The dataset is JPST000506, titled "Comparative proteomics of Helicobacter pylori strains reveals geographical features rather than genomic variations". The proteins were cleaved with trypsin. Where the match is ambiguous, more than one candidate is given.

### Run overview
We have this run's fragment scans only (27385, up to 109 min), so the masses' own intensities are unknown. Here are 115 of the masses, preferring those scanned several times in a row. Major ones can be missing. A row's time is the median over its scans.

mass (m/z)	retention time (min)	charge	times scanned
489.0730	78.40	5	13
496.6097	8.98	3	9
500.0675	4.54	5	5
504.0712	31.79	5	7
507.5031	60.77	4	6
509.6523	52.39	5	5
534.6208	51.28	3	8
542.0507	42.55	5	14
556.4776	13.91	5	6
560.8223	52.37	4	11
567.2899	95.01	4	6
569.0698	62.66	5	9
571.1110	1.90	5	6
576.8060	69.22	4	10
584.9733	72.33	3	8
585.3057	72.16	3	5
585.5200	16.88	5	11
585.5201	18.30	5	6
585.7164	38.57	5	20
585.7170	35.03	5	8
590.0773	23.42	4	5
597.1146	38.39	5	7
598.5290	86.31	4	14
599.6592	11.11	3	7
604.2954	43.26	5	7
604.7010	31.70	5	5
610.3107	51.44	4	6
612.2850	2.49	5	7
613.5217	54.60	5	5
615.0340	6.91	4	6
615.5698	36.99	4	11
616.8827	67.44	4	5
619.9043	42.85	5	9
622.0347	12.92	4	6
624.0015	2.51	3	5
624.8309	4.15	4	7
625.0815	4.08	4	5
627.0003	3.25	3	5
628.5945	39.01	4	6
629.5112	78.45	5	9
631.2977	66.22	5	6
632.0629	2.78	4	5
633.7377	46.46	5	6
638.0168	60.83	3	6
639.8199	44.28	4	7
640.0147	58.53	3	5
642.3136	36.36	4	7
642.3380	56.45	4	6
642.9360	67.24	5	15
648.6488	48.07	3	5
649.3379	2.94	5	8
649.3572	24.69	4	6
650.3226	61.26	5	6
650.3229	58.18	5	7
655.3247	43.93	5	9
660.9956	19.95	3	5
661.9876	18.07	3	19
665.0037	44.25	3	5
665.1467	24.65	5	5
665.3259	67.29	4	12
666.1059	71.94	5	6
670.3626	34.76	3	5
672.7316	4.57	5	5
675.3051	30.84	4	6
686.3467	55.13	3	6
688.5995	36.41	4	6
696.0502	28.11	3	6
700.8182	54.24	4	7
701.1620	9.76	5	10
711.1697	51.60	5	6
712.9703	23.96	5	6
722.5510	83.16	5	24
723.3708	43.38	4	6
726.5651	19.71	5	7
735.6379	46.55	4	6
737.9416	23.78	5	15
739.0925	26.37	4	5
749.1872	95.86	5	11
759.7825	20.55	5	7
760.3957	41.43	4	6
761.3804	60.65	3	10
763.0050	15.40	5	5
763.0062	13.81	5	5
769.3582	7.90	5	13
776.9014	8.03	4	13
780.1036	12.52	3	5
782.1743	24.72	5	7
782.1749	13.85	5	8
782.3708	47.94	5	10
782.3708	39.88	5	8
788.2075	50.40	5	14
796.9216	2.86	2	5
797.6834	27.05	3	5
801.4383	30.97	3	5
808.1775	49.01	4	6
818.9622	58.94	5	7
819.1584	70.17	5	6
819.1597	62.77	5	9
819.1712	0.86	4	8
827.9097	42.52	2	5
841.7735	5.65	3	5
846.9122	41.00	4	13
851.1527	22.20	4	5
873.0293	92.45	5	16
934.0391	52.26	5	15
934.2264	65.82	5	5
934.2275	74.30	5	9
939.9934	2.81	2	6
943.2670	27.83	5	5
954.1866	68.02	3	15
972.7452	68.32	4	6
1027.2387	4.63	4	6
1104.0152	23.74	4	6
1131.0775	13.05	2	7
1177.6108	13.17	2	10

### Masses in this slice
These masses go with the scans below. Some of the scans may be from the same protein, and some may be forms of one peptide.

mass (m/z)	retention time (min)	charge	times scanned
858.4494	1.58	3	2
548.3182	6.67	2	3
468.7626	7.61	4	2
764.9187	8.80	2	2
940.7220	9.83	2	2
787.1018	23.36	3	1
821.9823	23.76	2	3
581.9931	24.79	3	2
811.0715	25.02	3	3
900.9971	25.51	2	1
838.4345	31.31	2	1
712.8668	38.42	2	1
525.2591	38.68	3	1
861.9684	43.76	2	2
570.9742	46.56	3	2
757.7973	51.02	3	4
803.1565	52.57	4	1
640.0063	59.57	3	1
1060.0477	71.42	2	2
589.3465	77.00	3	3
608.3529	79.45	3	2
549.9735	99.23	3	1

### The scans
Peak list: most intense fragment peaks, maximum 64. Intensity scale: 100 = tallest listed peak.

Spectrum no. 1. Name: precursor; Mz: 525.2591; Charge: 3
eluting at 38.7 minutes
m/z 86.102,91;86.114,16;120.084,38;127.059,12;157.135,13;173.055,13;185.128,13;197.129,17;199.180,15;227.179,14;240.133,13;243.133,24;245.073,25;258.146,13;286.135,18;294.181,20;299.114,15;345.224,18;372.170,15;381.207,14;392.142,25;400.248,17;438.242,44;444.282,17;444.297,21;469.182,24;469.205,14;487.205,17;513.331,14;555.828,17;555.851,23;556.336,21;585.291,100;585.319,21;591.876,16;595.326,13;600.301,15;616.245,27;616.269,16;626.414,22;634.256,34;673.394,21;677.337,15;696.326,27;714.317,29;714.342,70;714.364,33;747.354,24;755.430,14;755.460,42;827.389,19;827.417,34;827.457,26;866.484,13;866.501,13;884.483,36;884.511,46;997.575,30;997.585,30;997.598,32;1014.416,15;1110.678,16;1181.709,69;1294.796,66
Labelled peaks: y2 +FK 294.181, y3 +S 381.207, y4 +G 438.242, y6 +EF 714.342, y7 +L 827.417, b2 +EL 243.133, b4 +DE 487.205, b6 +FL 747.354, y6-H2O 696.326, y10-NH3^2+ 600.301, y12-NH3^2+ 714.364, b5-H2O 616.269, internal-DEF 392.142, imm F 120.084
Best match: ELDEFLLEFGSFK
Conf.: 99%
Source protein: CopG family transcriptional regulator (RGC63_01100, A0AAW9KBT5)

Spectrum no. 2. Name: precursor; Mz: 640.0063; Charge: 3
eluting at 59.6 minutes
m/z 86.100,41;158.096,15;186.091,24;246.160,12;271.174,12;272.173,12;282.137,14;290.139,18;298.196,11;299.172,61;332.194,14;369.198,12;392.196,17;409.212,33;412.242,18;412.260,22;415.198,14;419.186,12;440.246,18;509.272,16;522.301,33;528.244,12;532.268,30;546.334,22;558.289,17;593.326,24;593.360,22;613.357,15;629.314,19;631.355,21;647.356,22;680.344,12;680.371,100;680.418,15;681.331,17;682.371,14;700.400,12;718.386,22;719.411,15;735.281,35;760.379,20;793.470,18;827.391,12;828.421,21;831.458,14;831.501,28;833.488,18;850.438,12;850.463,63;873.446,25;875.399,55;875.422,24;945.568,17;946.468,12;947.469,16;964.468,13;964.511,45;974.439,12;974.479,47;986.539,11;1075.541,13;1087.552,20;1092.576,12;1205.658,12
Labelled peaks: y2 +AR 246.160, y3 +Y 409.212, y4 +L 522.301, y6 +SA 680.371, y7 +L 793.470, y8 +G 850.463, y9 +N 964.511, y10 +Q 1092.576, y11 +L 1205.658, b2 +NA 186.091, b3 +L 299.172, b4 +L 412.260, y3-NH3 392.196, y10-NH3 1075.541, a3 271.174, internal-LWD 415.198
Best match: NALLWDLQNGLSALYAR
Conf.: 99%
Source protein: COG3014 family protein (HG562_00110, A0AAE7PKV9)

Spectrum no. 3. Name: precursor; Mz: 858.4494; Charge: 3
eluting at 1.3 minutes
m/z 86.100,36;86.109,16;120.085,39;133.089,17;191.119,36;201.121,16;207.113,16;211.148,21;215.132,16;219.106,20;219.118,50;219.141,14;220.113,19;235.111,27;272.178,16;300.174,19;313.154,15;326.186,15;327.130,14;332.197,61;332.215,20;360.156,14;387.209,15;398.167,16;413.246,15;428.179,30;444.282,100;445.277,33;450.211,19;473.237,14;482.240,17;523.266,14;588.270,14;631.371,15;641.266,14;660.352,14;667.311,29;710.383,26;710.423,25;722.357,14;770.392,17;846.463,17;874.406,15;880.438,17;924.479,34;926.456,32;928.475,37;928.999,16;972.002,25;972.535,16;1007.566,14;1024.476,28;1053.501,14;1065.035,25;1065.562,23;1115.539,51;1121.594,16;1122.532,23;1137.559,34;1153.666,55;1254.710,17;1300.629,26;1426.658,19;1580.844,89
Labelled peaks: y4 444.282, y10 1153.666, y11 +T 1254.710, y14 +PDN 1580.844, y16^2+ +FQ 928.475, y17^2+ +S 972.002, y18^2+ +W 1065.035, y19^2+ +L 1121.594, b3 +AFI 332.197, b4 +L 445.277, b5 +W 631.371, b18^2+ 1065.562, y15-NH3^2+ 846.463, a2 191.119, internal-PDN 327.130
Best match: AFILWSFQPDNTPLKEEIPSIK
Conf.: 90%
Source protein: Cyclic dehypoxanthine futalosine synthase (mqnC, A0A7K1P227)

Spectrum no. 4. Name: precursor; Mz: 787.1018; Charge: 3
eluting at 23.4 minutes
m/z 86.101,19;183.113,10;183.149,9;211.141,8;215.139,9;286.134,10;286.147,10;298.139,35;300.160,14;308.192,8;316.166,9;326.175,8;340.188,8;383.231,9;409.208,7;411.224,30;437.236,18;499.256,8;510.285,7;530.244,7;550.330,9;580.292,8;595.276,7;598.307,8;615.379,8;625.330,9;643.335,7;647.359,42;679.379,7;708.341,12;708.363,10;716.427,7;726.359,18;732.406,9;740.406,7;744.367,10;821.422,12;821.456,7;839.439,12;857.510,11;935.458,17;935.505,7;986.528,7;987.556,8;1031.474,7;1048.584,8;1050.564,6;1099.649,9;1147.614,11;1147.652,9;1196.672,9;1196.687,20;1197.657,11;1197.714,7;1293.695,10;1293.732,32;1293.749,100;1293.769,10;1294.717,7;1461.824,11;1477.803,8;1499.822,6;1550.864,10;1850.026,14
Labelled peaks: y7 857.510, y9 +LE 1099.649, y9^2+ 550.330, y10 +P 1196.687, y11 +P 1293.749, b6-NH3 726.359, b7-NH3 839.439, b8-H2O 935.505, b9-H2O 1048.584, internal-PLE 340.188, internal-EIQQ 499.256
Best match: (ac)-NIMQITIPIPPLEIQQEIVK
Conf.: 35%
Source protein: Restriction endonuclease subunit S (EC574_02250, A0A438ZMH0), if the peptide is right

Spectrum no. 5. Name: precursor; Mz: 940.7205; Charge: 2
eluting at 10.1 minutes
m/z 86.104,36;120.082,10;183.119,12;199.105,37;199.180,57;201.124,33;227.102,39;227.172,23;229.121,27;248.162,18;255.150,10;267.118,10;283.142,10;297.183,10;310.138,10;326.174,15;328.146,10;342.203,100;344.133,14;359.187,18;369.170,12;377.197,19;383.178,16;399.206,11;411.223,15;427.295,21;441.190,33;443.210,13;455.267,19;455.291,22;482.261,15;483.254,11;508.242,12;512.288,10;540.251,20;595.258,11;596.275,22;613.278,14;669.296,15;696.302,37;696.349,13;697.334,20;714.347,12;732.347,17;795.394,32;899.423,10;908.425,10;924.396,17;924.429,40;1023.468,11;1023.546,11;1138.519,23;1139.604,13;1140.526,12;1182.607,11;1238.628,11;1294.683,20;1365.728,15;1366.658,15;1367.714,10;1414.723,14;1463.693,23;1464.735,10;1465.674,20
Labelled peaks: none
Best match: unknown

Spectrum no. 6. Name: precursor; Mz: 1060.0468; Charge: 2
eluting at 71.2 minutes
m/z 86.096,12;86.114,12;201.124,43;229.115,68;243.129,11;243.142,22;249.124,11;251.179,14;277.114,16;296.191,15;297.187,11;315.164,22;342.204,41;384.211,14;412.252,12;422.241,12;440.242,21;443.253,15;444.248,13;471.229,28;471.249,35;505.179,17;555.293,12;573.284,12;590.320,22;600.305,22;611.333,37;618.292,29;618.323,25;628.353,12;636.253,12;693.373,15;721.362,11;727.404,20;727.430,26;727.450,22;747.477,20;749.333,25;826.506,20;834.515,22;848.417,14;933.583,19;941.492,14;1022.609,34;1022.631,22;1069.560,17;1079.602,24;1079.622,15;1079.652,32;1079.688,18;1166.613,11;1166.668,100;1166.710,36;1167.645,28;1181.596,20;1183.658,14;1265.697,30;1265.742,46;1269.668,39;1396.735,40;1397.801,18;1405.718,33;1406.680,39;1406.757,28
Labelled peaks: y12 1405.718, b6 600.305, imm L/I 86.096
Best match: GIDSNLIHSLQSISLSMFR at M+1
Conf.: 45%
Lower-ranked matches: AC(cam)LKRLNAGIEIEAFEER - 20%
The evidence is split between these peptides.
Source protein: Class II aldolase/adducin N-terminal domain-containing protein (C2842_00600, A0AAN1K363), if the peptide is right

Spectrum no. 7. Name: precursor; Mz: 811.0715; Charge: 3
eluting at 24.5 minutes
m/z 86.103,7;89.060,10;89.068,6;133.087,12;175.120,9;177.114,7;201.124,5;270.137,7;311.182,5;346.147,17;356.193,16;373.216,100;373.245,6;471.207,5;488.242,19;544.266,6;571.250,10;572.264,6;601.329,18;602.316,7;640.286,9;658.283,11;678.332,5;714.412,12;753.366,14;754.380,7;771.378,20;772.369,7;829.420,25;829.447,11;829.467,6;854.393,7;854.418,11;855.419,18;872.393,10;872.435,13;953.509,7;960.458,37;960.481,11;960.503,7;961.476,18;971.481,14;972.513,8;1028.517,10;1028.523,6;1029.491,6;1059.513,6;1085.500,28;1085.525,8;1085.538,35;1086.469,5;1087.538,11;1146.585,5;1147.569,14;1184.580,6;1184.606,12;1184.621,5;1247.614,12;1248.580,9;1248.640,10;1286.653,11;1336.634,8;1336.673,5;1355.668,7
Labelled peaks: y1 +R 175.120, y3 +PT 373.216, y4 +D 488.242, y5 +L 601.329, y6 +I 714.412, y7 +D 829.447, y8 +M 960.481, y10 +SV 1146.585, y11 +T 1247.614, b3 +(pyro)-QPH 346.147, b6 +PQS 658.283, b7 +L 771.378, b8 +T 872.435, b9 +V 971.481, b10 +G 1028.517, b11 +G 1085.538, b12 +V 1184.606, b19^2+ 972.513, y3-NH3 356.193, b6-H2O 640.286, b7-H2O 753.366, b8-H2O 854.418, b14-NH3 1355.668, b14-NH3^2+ 678.332, internal-SL 201.124
Best match: (pyro)-QPHPQSLTVGGVTSVMDILDPTR
Conf.: 99%
Source protein: Nickel-dependent hydrogenase large subunit (F7218_07490, A0A7K1P1Y1)

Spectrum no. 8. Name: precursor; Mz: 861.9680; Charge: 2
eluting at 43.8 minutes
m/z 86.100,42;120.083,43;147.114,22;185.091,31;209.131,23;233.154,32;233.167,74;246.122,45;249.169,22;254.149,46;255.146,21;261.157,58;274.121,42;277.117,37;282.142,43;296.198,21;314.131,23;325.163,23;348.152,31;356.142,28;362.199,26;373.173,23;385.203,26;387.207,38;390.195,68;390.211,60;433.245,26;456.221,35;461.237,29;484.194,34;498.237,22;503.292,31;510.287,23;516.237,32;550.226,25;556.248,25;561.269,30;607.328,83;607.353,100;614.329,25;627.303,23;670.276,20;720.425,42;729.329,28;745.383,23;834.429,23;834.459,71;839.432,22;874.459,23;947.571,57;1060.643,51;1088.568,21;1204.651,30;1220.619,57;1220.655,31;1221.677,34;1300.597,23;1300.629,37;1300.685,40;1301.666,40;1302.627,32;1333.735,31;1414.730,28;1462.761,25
Labelled peaks: y1 +K 147.114, y4 +SYI 510.287, y5 +P 607.353, y6 +L 720.425, y7 +N 834.459, y8 +L 947.571, y9 +L 1060.643, y10 +C(cam) 1220.655, y11 +I 1333.735, y12 +E 1462.761, b2 +LF 261.157, b3 +E 390.195, b4 +I 503.292, b11 1300.685, a2 233.167, a3 362.199, internal-PSY 348.152, internal-LPSY 461.237, internal-FEIC(cam) 550.226, imm F 120.083
Best match: LFEIC(cam)LLNLPSYIK
Conf.: 99%
Source protein: 3'-5' exonuclease (HG562_07685, A0AAE7P998)

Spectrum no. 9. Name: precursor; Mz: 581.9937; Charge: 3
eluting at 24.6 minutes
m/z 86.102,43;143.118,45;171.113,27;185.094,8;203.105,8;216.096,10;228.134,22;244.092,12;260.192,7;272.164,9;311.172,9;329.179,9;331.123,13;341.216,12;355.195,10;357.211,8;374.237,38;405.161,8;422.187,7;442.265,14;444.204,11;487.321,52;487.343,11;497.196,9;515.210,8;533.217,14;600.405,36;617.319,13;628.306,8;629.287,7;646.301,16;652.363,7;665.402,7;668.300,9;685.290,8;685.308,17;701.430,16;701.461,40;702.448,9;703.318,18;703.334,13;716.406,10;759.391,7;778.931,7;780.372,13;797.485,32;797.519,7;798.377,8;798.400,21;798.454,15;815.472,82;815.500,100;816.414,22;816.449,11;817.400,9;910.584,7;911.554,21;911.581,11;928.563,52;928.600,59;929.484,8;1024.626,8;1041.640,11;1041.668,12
Labelled peaks: y2 +LK 260.192, y3 +N 374.237, y4 +L 487.321, y5 +L 600.405, y6 +T 701.461, y7 +N 815.500, y8 +L 928.600, y9 +I 1041.668, b2 +AV 171.113, b3 +T 272.164, b7 703.318, b8 +I 816.414, b9 +L 929.484, y3-NH3 357.211, y7-H2O 797.485, y8-H2O 910.584, y8-NH3 911.554, y9-NH3 1024.626, y14-NH3^2+ 778.931, b4-H2O 355.195, b7-H2O 685.308, b8-H2O 798.400, a2 143.118, internal-TT-H2O 185.094, internal-TT 203.105, internal-NT 216.096, internal-LN 228.134, internal-DQ 244.092, internal-SDQ 331.123, internal-ILN 341.216, internal-TTSD 405.161, internal-ILNT 442.265
Best match: AVTTSDQILNTLLNLK
Conf.: 99%
Source protein: Flagellar hook protein FlgE (flgE, P50610)

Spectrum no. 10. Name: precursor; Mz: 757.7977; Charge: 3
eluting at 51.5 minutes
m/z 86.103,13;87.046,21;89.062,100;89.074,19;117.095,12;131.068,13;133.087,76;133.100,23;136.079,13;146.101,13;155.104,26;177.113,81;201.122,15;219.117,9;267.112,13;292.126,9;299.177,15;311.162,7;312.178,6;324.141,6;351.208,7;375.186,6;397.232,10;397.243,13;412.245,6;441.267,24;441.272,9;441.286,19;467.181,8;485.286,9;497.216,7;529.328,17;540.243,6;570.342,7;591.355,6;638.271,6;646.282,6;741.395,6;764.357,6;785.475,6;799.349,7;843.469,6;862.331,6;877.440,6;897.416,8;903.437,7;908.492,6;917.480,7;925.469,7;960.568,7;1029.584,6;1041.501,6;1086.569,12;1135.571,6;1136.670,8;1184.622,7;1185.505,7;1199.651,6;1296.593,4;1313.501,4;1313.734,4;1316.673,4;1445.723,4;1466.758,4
Labelled peaks: none
Best match: not identified

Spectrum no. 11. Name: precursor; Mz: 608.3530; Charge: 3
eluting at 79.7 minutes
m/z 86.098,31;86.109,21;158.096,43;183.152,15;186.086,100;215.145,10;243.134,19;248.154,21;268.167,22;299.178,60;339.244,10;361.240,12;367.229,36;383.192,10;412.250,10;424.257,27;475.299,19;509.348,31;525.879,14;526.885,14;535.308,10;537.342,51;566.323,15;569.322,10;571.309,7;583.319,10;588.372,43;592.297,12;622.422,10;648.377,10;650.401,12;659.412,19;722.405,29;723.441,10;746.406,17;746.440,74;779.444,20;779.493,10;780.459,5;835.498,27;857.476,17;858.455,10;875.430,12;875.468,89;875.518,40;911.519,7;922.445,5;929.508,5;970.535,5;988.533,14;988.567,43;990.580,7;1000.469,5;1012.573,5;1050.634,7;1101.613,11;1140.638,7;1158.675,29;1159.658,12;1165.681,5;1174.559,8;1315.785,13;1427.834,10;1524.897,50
Labelled peaks: y3 +LTK 361.240, y5 +IN 588.372, y6 +A 659.412, y7 +S 746.440, y8 +E 875.468, y9 +I 988.567, y11 +GL 1158.675, y14 +IGV 1427.834, y15 +P 1524.897, b2 +(cam)-GA 186.086, b6 566.323, b9 +VGL 835.498, y8-H2O 857.476, y8-NH3 858.455, internal-IE 243.134, internal-PIG 268.167, internal-PIGVG 424.257, imm L/I 86.098
Best match: (cam)-GAIPIGVGLIESAINLTK
Conf.: 70%
Source protein: Purine-nucleoside phosphorylase (RGC53_07285, A0AAW8XEB1), if the peptide is right

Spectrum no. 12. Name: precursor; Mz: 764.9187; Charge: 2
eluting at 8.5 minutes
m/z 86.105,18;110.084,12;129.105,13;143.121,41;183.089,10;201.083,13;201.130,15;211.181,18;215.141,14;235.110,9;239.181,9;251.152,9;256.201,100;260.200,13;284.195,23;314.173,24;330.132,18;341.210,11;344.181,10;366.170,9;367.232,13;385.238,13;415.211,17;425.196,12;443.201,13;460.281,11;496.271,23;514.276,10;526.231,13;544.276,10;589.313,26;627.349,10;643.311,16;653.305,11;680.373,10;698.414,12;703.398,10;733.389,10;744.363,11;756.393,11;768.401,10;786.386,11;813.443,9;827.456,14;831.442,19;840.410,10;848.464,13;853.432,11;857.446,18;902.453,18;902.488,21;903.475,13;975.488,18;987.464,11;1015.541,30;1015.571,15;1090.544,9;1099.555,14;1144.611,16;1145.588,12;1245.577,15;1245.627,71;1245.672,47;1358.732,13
Labelled peaks: y2 +IK 260.200, y4 +AE 460.281, y5 +E 589.313, y7 +EL 831.442, y8 +A 902.488, y9 +L 1015.571, y10 +E 1144.611, y11 +T 1245.672, y12 +L 1358.732, b2 +(cam)-LL 284.195, b3 +T 385.238, b6 +ELA 698.414, b7 +E 827.456, y7-H2O 813.443, b3-H2O 367.232, b4-H2O 496.271, a2 256.201, internal-ELA 314.173, internal-EAE 330.132, internal-LTE 344.181
Best match: (cam)-LLTELAELEAEIK
Conf.: 45%
Lower-ranked matches: (cam)-LLTELAEIEAEIK - 45%
The sequence fits with Ile and with Leu.
Source protein: Ribbon-helix-helix protein CopG domain-containing protein (B0X41_04900, A0AB36KF63)

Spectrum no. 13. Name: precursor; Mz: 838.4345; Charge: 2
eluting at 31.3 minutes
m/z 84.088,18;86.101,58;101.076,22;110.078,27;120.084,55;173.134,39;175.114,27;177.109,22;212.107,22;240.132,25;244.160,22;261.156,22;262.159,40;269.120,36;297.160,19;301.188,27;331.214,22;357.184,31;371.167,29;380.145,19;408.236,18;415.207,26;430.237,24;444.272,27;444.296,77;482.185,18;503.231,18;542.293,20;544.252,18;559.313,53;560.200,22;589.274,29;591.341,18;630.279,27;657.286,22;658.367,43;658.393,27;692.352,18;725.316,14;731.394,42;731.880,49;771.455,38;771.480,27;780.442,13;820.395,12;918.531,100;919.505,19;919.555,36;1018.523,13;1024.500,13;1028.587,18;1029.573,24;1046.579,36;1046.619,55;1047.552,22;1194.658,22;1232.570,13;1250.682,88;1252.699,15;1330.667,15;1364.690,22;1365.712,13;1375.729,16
Labelled peaks: y3 +GVR 331.214, y4 +L 444.296, y5 +D 559.313, y6 +V 658.393, y7 +L 771.480, y8 +F 918.531, y9 +Q 1046.619, y11 +GF 1250.682, y13^2+ +PN 731.394, b6 630.279, y5-NH3 542.293, y9-H2O 1028.587, y9-NH3 1029.573, internal-PNGFQ 544.252, imm F 120.084
Best match: VDPNGFQFLVDLGVR
Conf.: 99%
Source protein: Outer membrane protein (HG562_05400, A0AAE7P4M6)

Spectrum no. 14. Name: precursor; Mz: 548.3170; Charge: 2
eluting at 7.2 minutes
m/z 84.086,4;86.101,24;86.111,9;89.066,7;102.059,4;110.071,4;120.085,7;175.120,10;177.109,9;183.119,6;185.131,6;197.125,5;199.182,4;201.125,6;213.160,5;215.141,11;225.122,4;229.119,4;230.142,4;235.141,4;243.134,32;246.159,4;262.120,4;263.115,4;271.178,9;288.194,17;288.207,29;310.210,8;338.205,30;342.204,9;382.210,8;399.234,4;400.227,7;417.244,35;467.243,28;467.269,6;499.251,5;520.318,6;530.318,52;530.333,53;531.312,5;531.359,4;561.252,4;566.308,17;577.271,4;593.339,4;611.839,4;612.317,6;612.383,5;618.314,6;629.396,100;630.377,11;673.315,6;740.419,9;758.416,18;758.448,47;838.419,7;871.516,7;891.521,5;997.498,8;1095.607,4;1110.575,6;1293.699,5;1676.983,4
Labelled peaks: y1 +R 175.120, y2 +I 288.207, y3 +E 417.244, y4 +I 530.333, y5 +V 629.396, y6 +E 758.448, y7 +L 871.516, b2 +(pyro)-QL 225.122, b3 +L 338.205, b4 +E 467.243, b5 +V 566.308, y2-NH3 271.178, y3-H2O 399.234, y3-NH3 400.227, y5-NH3 612.383, y6-H2O 740.419, a2 197.125, a3 310.210, internal-EV-CO 201.125, internal-VI 213.160, internal-EV 229.119, internal-LE 243.134
Best match: (pyro)-QLLEVIEIR
Conf.: 99%
Source protein: NADH-quinone oxidoreductase subunit M (DB721_06670, A0A7Z6SQV9)

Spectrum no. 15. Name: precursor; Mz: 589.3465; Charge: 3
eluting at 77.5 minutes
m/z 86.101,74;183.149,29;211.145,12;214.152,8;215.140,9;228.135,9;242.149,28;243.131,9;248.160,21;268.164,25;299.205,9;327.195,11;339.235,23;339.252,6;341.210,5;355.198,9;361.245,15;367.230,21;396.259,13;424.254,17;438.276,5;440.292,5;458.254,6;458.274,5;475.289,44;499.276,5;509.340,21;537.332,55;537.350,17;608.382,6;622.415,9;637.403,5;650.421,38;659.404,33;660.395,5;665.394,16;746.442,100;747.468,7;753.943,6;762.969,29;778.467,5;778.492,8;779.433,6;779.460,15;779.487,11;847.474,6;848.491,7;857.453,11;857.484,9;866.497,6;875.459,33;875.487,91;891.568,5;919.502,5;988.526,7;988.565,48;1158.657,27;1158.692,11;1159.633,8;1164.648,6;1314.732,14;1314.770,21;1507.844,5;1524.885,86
Labelled peaks: y2 +TK 248.160, y3 +L 361.245, y4 +N 475.289, y6 +AI 659.404, y7 +S 746.442, y8 +E 875.487, y9 +I 988.565, y11 +GL 1158.657, y13 +GV 1314.770, y15 +PI 1524.885, b3 +GAI 242.149, b7 608.382, b8 +G 665.394, b9 +L 778.492, b10 +I 891.568, y4-NH3 458.254, y8-H2O 857.484, y15-NH3 1507.844, y15-H2O^2+ 753.943, a3 214.152, a8 637.403, internal-IP-CO 183.149, internal-IP 211.145, internal-LT 215.140, internal-IN 228.135, internal-PIG 268.164, internal-PIGVG 424.254
Best match: GAIPIGVGLIESAINLTK
Conf.: 99%
Source protein: Purine-nucleoside phosphorylase (RGC53_07285, A0AAW8XEB1)

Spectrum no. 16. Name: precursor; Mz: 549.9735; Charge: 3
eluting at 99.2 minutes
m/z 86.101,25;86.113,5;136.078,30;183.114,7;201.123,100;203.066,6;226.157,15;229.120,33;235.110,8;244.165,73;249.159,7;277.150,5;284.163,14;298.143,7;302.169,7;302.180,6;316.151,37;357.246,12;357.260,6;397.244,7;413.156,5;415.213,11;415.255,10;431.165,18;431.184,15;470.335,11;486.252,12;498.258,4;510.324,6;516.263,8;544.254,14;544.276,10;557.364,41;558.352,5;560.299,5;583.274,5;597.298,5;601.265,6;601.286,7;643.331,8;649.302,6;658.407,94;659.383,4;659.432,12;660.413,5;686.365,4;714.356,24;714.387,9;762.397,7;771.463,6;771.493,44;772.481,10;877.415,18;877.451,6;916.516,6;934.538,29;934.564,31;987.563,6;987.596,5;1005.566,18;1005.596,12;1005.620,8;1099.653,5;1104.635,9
Labelled peaks: y2 +PK 244.165, y3 +L 357.246, y4 +I 470.335, y5 +S 557.364, y6 +T 658.407, y7 +L 771.493, y8 +Y 934.564, y9 +A 1005.596, b2 +DL 229.120, b3 +S 316.151, b4 +D 431.184, b5 +I 544.254, b6 +V 643.331, b7 +A 714.356, b8 +Y 877.415, y2-H2O 226.157, y9-H2O 987.596, b3-H2O 298.143, a2 201.123, a5 516.263, internal-SD 203.066, internal-LTS 302.169, internal-LTSI 415.255, imm Y 136.078
Best match: DLSDIVAYLTSILPK
Conf.: 99%
Source protein: Cytochrome C (CV728_08190, A0A518YH51)

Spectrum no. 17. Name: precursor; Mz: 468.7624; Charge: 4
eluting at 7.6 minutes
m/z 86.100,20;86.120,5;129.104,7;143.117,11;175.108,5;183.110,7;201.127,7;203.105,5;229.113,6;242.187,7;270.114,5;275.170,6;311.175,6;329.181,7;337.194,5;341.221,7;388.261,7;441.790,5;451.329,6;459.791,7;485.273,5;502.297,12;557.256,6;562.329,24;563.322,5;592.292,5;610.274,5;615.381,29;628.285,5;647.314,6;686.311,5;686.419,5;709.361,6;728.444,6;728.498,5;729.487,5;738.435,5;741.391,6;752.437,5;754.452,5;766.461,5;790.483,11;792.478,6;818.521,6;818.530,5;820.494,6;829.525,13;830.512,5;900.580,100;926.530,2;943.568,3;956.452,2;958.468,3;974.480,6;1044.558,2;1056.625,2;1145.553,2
Relative to scan 9, the neutral mass is about 128.06 Da heavier. Moved by the same mass: scan 9's y2 to 388.261 (y3 here), y3 to 502.297 (y4 here), y4 to 615.381 (y5 here), y6 to 829.525 (y7 here), y7 to 943.568 (y8 here).
Labelled peaks: y2 +KQ 275.170, y3 +L 388.261, y4 +N 502.297, y5 +L 615.381, y7 +TL 829.525, y8 +N 943.568, y9 +L 1056.625, y4-NH3 485.273, y8-NH3 926.530, b6-H2O 557.256, b7-NH3 686.311, a2 143.117, internal-LNT 329.181
Best match: AVTTSDQILNTLLNLKQ
Conf.: 90%
Source protein: Flagellar hook protein FlgE (flgE, P50610)

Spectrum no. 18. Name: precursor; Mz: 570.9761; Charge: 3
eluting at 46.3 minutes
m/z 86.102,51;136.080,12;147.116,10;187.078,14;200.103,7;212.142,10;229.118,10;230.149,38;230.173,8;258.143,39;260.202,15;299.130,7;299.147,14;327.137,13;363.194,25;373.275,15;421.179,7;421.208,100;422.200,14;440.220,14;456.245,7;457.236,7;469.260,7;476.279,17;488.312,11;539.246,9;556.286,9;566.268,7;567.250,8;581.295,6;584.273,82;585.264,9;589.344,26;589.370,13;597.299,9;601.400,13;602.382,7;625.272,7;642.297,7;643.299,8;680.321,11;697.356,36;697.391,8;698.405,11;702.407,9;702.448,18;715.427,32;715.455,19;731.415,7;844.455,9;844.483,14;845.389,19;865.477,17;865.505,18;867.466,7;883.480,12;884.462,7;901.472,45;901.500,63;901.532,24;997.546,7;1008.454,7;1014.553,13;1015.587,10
Labelled peaks: y3 +LLK 373.275, y4 +D 488.312, y5 +L 601.400, y6 +N 715.427, y7 +E 844.483, y8 +G 901.500, b2 +(cam)-SI 258.143, b3 +Y 421.208, b4 +Y 584.273, b5 +L 697.356, b7 +LG 867.466, y6-NH3 698.405, y8-H2O 883.480, y8-NH3 884.462, y9-NH3 997.546, b4-H2O 566.268, a2 230.149, internal-LD 229.118, internal-YY 327.137, internal-IYY 440.220, internal-NLDL 456.245
Best match: (cam)-SIYYLLGENLDLLK
Conf.: 75%
Source protein: Chaperone protein HtpG (htpG, P56116), if the peptide is right

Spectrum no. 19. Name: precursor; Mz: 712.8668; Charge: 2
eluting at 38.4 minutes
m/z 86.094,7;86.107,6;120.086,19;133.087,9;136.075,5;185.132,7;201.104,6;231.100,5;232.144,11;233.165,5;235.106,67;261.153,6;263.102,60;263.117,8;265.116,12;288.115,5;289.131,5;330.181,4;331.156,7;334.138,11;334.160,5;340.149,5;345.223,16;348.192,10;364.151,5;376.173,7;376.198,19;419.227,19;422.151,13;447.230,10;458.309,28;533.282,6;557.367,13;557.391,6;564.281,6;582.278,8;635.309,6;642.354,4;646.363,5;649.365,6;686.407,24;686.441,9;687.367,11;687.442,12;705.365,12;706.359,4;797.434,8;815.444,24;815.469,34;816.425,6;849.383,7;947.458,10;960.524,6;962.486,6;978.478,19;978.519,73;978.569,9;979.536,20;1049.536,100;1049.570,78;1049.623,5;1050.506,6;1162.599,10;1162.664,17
Labelled peaks: y2 +GR 232.144, y3 +L 345.223, y4 +L 458.309, y5 +V 557.367, y6 +E 686.407, y7 +E 815.469, y8 +Y 978.519, y9 +A 1049.570, y10 +I 1162.664, b2 +N(deam)F 263.102, b4 +IA 447.230, y8-H2O 960.524, y11-H2O^2+ 646.363, a2 235.106, a3 348.192, a4 419.227, internal-AYE 364.151, imm L/I 86.094, imm Y 136.075
Best match: N(deam)FIAYEEVLLGR
Conf.: 95%
Source protein: Nickel-dependent hydrogenase large subunit (F7218_07490, A0A7K1P1Y1)

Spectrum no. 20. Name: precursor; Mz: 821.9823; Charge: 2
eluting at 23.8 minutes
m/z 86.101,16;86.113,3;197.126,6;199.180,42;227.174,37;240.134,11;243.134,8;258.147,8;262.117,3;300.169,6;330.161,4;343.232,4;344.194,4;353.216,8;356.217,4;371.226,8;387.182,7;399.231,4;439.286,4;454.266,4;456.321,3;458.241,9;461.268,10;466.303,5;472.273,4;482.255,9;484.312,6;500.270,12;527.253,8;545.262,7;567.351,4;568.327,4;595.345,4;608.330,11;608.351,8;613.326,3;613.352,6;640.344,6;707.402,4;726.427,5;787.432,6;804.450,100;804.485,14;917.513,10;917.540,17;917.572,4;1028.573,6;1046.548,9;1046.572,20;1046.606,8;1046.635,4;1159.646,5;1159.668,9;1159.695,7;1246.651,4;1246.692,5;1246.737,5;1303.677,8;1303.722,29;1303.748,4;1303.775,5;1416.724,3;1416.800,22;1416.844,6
Labelled peaks: y4 461.268, y5 +F 608.330, y6 +V 707.402, y7 +P 804.450, y8 +I 917.540, y9 +E 1046.572, y10 +L 1159.668, y11 +S 1246.692, y12 +G 1303.722, y13 +I 1416.800, b2 +LI 227.174, b5 +IGS 484.312, b7 +LE 726.427, y7-NH3 787.432, y9-H2O 1028.573, b5-H2O 466.303, a2 199.180, internal-PV 197.126, internal-FN 262.117, internal-SLE 330.161, internal-PVF 344.194, internal-LEI 356.217, internal-IIGS 371.226, internal-GSLE 387.182
Best match: LIIGSLEIPVFNSIK
Conf.: 99%
Source protein: Glyceraldehyde-3-phosphate dehydrogenase (gapA, P55971)

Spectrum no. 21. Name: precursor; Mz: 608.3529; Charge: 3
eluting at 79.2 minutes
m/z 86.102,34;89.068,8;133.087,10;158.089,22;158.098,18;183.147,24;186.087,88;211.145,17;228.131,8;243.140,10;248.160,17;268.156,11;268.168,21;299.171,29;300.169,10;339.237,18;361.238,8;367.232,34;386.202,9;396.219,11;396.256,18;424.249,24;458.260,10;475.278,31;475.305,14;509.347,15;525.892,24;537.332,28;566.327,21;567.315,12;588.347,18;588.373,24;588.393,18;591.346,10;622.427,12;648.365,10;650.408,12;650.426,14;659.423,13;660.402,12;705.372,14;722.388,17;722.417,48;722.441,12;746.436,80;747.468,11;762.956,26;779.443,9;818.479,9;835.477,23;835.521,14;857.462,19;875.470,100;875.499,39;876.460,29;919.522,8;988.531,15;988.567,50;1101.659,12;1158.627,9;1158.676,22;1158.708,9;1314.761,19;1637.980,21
Against scan 15, the neutral mass is about 57.02 Da heavier. Recurring here: that scan's y2, y3, y4, y7, y8, y9, y11 and y13. Moved by the same mass: that scan's b3 to 299.171, b8 to 722.417.
Labelled peaks: y2 +TK 248.160, y3 +L 361.238, y4 +N 475.278, y5 +I 588.373, y7 +SA 746.436, y8 +E 875.470, y9 +I 988.567, y10 +L 1101.659, y11 +G 1158.676, y13 +GV 1314.761, y15^2+ +PI 762.956, y16 +I 1637.980, b2 +(cam)-GA 186.087, b3 +I 299.171, b4 +P 396.219, b6 +IG 566.327, b8 +VG 722.417, y4-NH3 458.260, y8-H2O 857.462, internal-IP-CO 183.147, internal-IP 211.145, internal-PIGV 367.232, internal-SAIN 386.202
Best match: (cam)-GAIPIGVGLIESAINLTK
Conf.: 70%
Source protein: Purine-nucleoside phosphorylase (RGC53_07285, A0AAW8XEB1), if the peptide is right

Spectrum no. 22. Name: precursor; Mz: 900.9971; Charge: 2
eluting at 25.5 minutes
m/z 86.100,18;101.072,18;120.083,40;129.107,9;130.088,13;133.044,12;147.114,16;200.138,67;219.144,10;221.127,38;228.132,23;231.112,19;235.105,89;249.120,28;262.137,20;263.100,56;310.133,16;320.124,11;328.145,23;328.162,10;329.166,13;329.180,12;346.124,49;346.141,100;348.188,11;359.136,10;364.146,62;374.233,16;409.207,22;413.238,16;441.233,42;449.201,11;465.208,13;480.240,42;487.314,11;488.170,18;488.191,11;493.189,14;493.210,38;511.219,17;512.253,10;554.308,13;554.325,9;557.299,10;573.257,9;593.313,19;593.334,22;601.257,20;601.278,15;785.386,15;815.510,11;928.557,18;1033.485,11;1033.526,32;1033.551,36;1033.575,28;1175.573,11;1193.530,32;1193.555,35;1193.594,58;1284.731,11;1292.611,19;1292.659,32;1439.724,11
Labelled peaks: y1 +K 147.114, y3 +NL 374.233, y4 +L 487.314, y7 +NTL 815.510, y8 +L 928.557, y11 +DQI 1284.731, b2 +(cam)-AV 228.132, b3 +T 329.180, y1-NH3 130.088, a1 101.072, a2 200.138
Best match: (cam)-AVTTSDQILNTLLNLK
Conf.: 40%
Source protein: Flagellar hook protein FlgE (flgE, P50610), if the peptide is right

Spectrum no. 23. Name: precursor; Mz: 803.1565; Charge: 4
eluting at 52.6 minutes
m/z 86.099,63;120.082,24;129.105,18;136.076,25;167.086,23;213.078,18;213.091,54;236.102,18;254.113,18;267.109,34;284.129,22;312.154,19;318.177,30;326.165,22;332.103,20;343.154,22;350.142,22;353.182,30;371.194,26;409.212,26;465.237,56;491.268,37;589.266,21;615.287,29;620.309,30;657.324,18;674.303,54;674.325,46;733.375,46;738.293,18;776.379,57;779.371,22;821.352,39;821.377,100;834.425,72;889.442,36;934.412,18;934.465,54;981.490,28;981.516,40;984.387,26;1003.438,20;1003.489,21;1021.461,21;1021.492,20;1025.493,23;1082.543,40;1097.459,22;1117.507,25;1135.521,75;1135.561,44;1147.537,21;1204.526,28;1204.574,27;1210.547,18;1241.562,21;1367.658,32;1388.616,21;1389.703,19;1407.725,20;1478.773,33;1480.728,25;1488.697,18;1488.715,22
Labelled peaks: y4 491.268, y5 +E 620.309, y7 +TL 834.425, y8 +F 981.516, y9 +T 1082.543, y12 +PDL 1407.725, y13 +A 1478.773, b6 674.303, b7 +F 821.377, b8 +I 934.465, b9 +S 1021.492, b10 +N 1135.521, y7-NH3^2+ 409.212, y12-H2O 1389.703, b9-H2O 1003.489, b10-H2O 1117.507, b14-NH3 1488.697, internal-PSSV 371.194, imm F 120.082
Best match: ERVSSDFISNPSSVIIAPDLTFTLENMVK
Conf.: 90%
Source protein: a variant or close relative of Glyceraldehyde-3-phosphate dehydrogenase (gapA, P55971)

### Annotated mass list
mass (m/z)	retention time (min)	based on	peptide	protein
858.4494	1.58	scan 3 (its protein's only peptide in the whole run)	AFILWSFQPDNTPLKEEIPSIK	mqnC (rests on one peptide)
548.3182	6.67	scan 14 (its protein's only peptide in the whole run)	(pyro)-QLLEVIEIR	NADH-quinone oxidoreductase subunit M (A0A7Z6SQV9) (rests on one peptide)
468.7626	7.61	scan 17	AVTTSDQILNTLLNLKQ	flgE
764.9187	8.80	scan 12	(cam)-LLTELAELEAEIK (I or L uncertain)	Ribbon-helix-helix protein CopG domain-containing protein (A0AB36KF63)
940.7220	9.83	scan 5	unknown	-
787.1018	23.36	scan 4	(ac)-NIMQITIPIPPLEIQQEIVK (only a guess)	Restriction endonuclease subunit S (A0A438ZMH0), if the peptide is right
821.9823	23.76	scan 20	LIIGSLEIPVFNSIK	gapA
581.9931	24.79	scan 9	AVTTSDQILNTLLNLK	flgE
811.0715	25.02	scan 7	(pyro)-QPHPQSLTVGGVTSVMDILDPTR	Nickel-dependent hydrogenase large subunit (A0A7K1P1Y1)
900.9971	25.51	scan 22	(cam)-AVTTSDQILNTLLNLK (only a guess)	flgE, if the peptide is right
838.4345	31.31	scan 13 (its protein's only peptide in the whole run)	VDPNGFQFLVDLGVR	Outer membrane protein (A0AAE7P4M6) (rests on one peptide)
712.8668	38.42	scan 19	N(deam)FIAYEEVLLGR	Nickel-dependent hydrogenase large subunit (A0A7K1P1Y1)
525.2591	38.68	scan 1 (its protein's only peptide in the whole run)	ELDEFLLEFGSFK	CopG family transcriptional regulator (A0AAW9KBT5) (rests on one peptide)
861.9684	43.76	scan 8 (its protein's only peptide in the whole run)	LFEIC(cam)LLNLPSYIK	3'-5' exonuclease (A0AAE7P998) (rests on one peptide)
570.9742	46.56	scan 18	(cam)-SIYYLLGENLDLLK (uncertain)	htpG, if the peptide is right
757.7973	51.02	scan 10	unknown	-
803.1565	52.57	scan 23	ERVSSDFISNPSSVIIAPDLTFTLENMVK	a variant or close relative of gapA
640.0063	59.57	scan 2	NALLWDLQNGLSALYAR	COG3014 family protein (A0AAE7PKV9)
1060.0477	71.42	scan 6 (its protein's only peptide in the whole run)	GIDSNLIHSLQSISLSMFR at M+1 (only a guess)	Class II aldolase/adducin N-terminal domain-containing protein (A0AAN1K363), if the peptide is right (rests on one peptide)
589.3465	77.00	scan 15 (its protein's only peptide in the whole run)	GAIPIGVGLIESAINLTK	Purine-nucleoside phosphorylase (A0AAW8XEB1) (rests on one peptide)
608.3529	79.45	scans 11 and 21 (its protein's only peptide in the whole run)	(cam)-GAIPIGVGLIESAINLTK (uncertain)	Purine-nucleoside phosphorylase (A0AAW8XEB1), if the peptide is right (rests on one peptide)
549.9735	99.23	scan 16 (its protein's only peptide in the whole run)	DLSDIVAYLTSILPK	Cytochrome C (A0A518YH51) (rests on one peptide)

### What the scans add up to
- Scans 7 and 19: 2 peptides of Nickel-dependent hydrogenase large subunit (F7218_07490, A0A7K1P1Y1). These scans cover residues 214-236 and 280-291 of its 578 residues.
- Scans 9 and 17: 2 peptides of Flagellar hook protein FlgE (flgE, P50610). These scans cover residues 702-718 of its 718 residues. Scan 22 may belong here too.
- Scans 20 and 23: 2 peptides of Glyceraldehyde-3-phosphate dehydrogenase (gapA, P55971) or of its close relatives.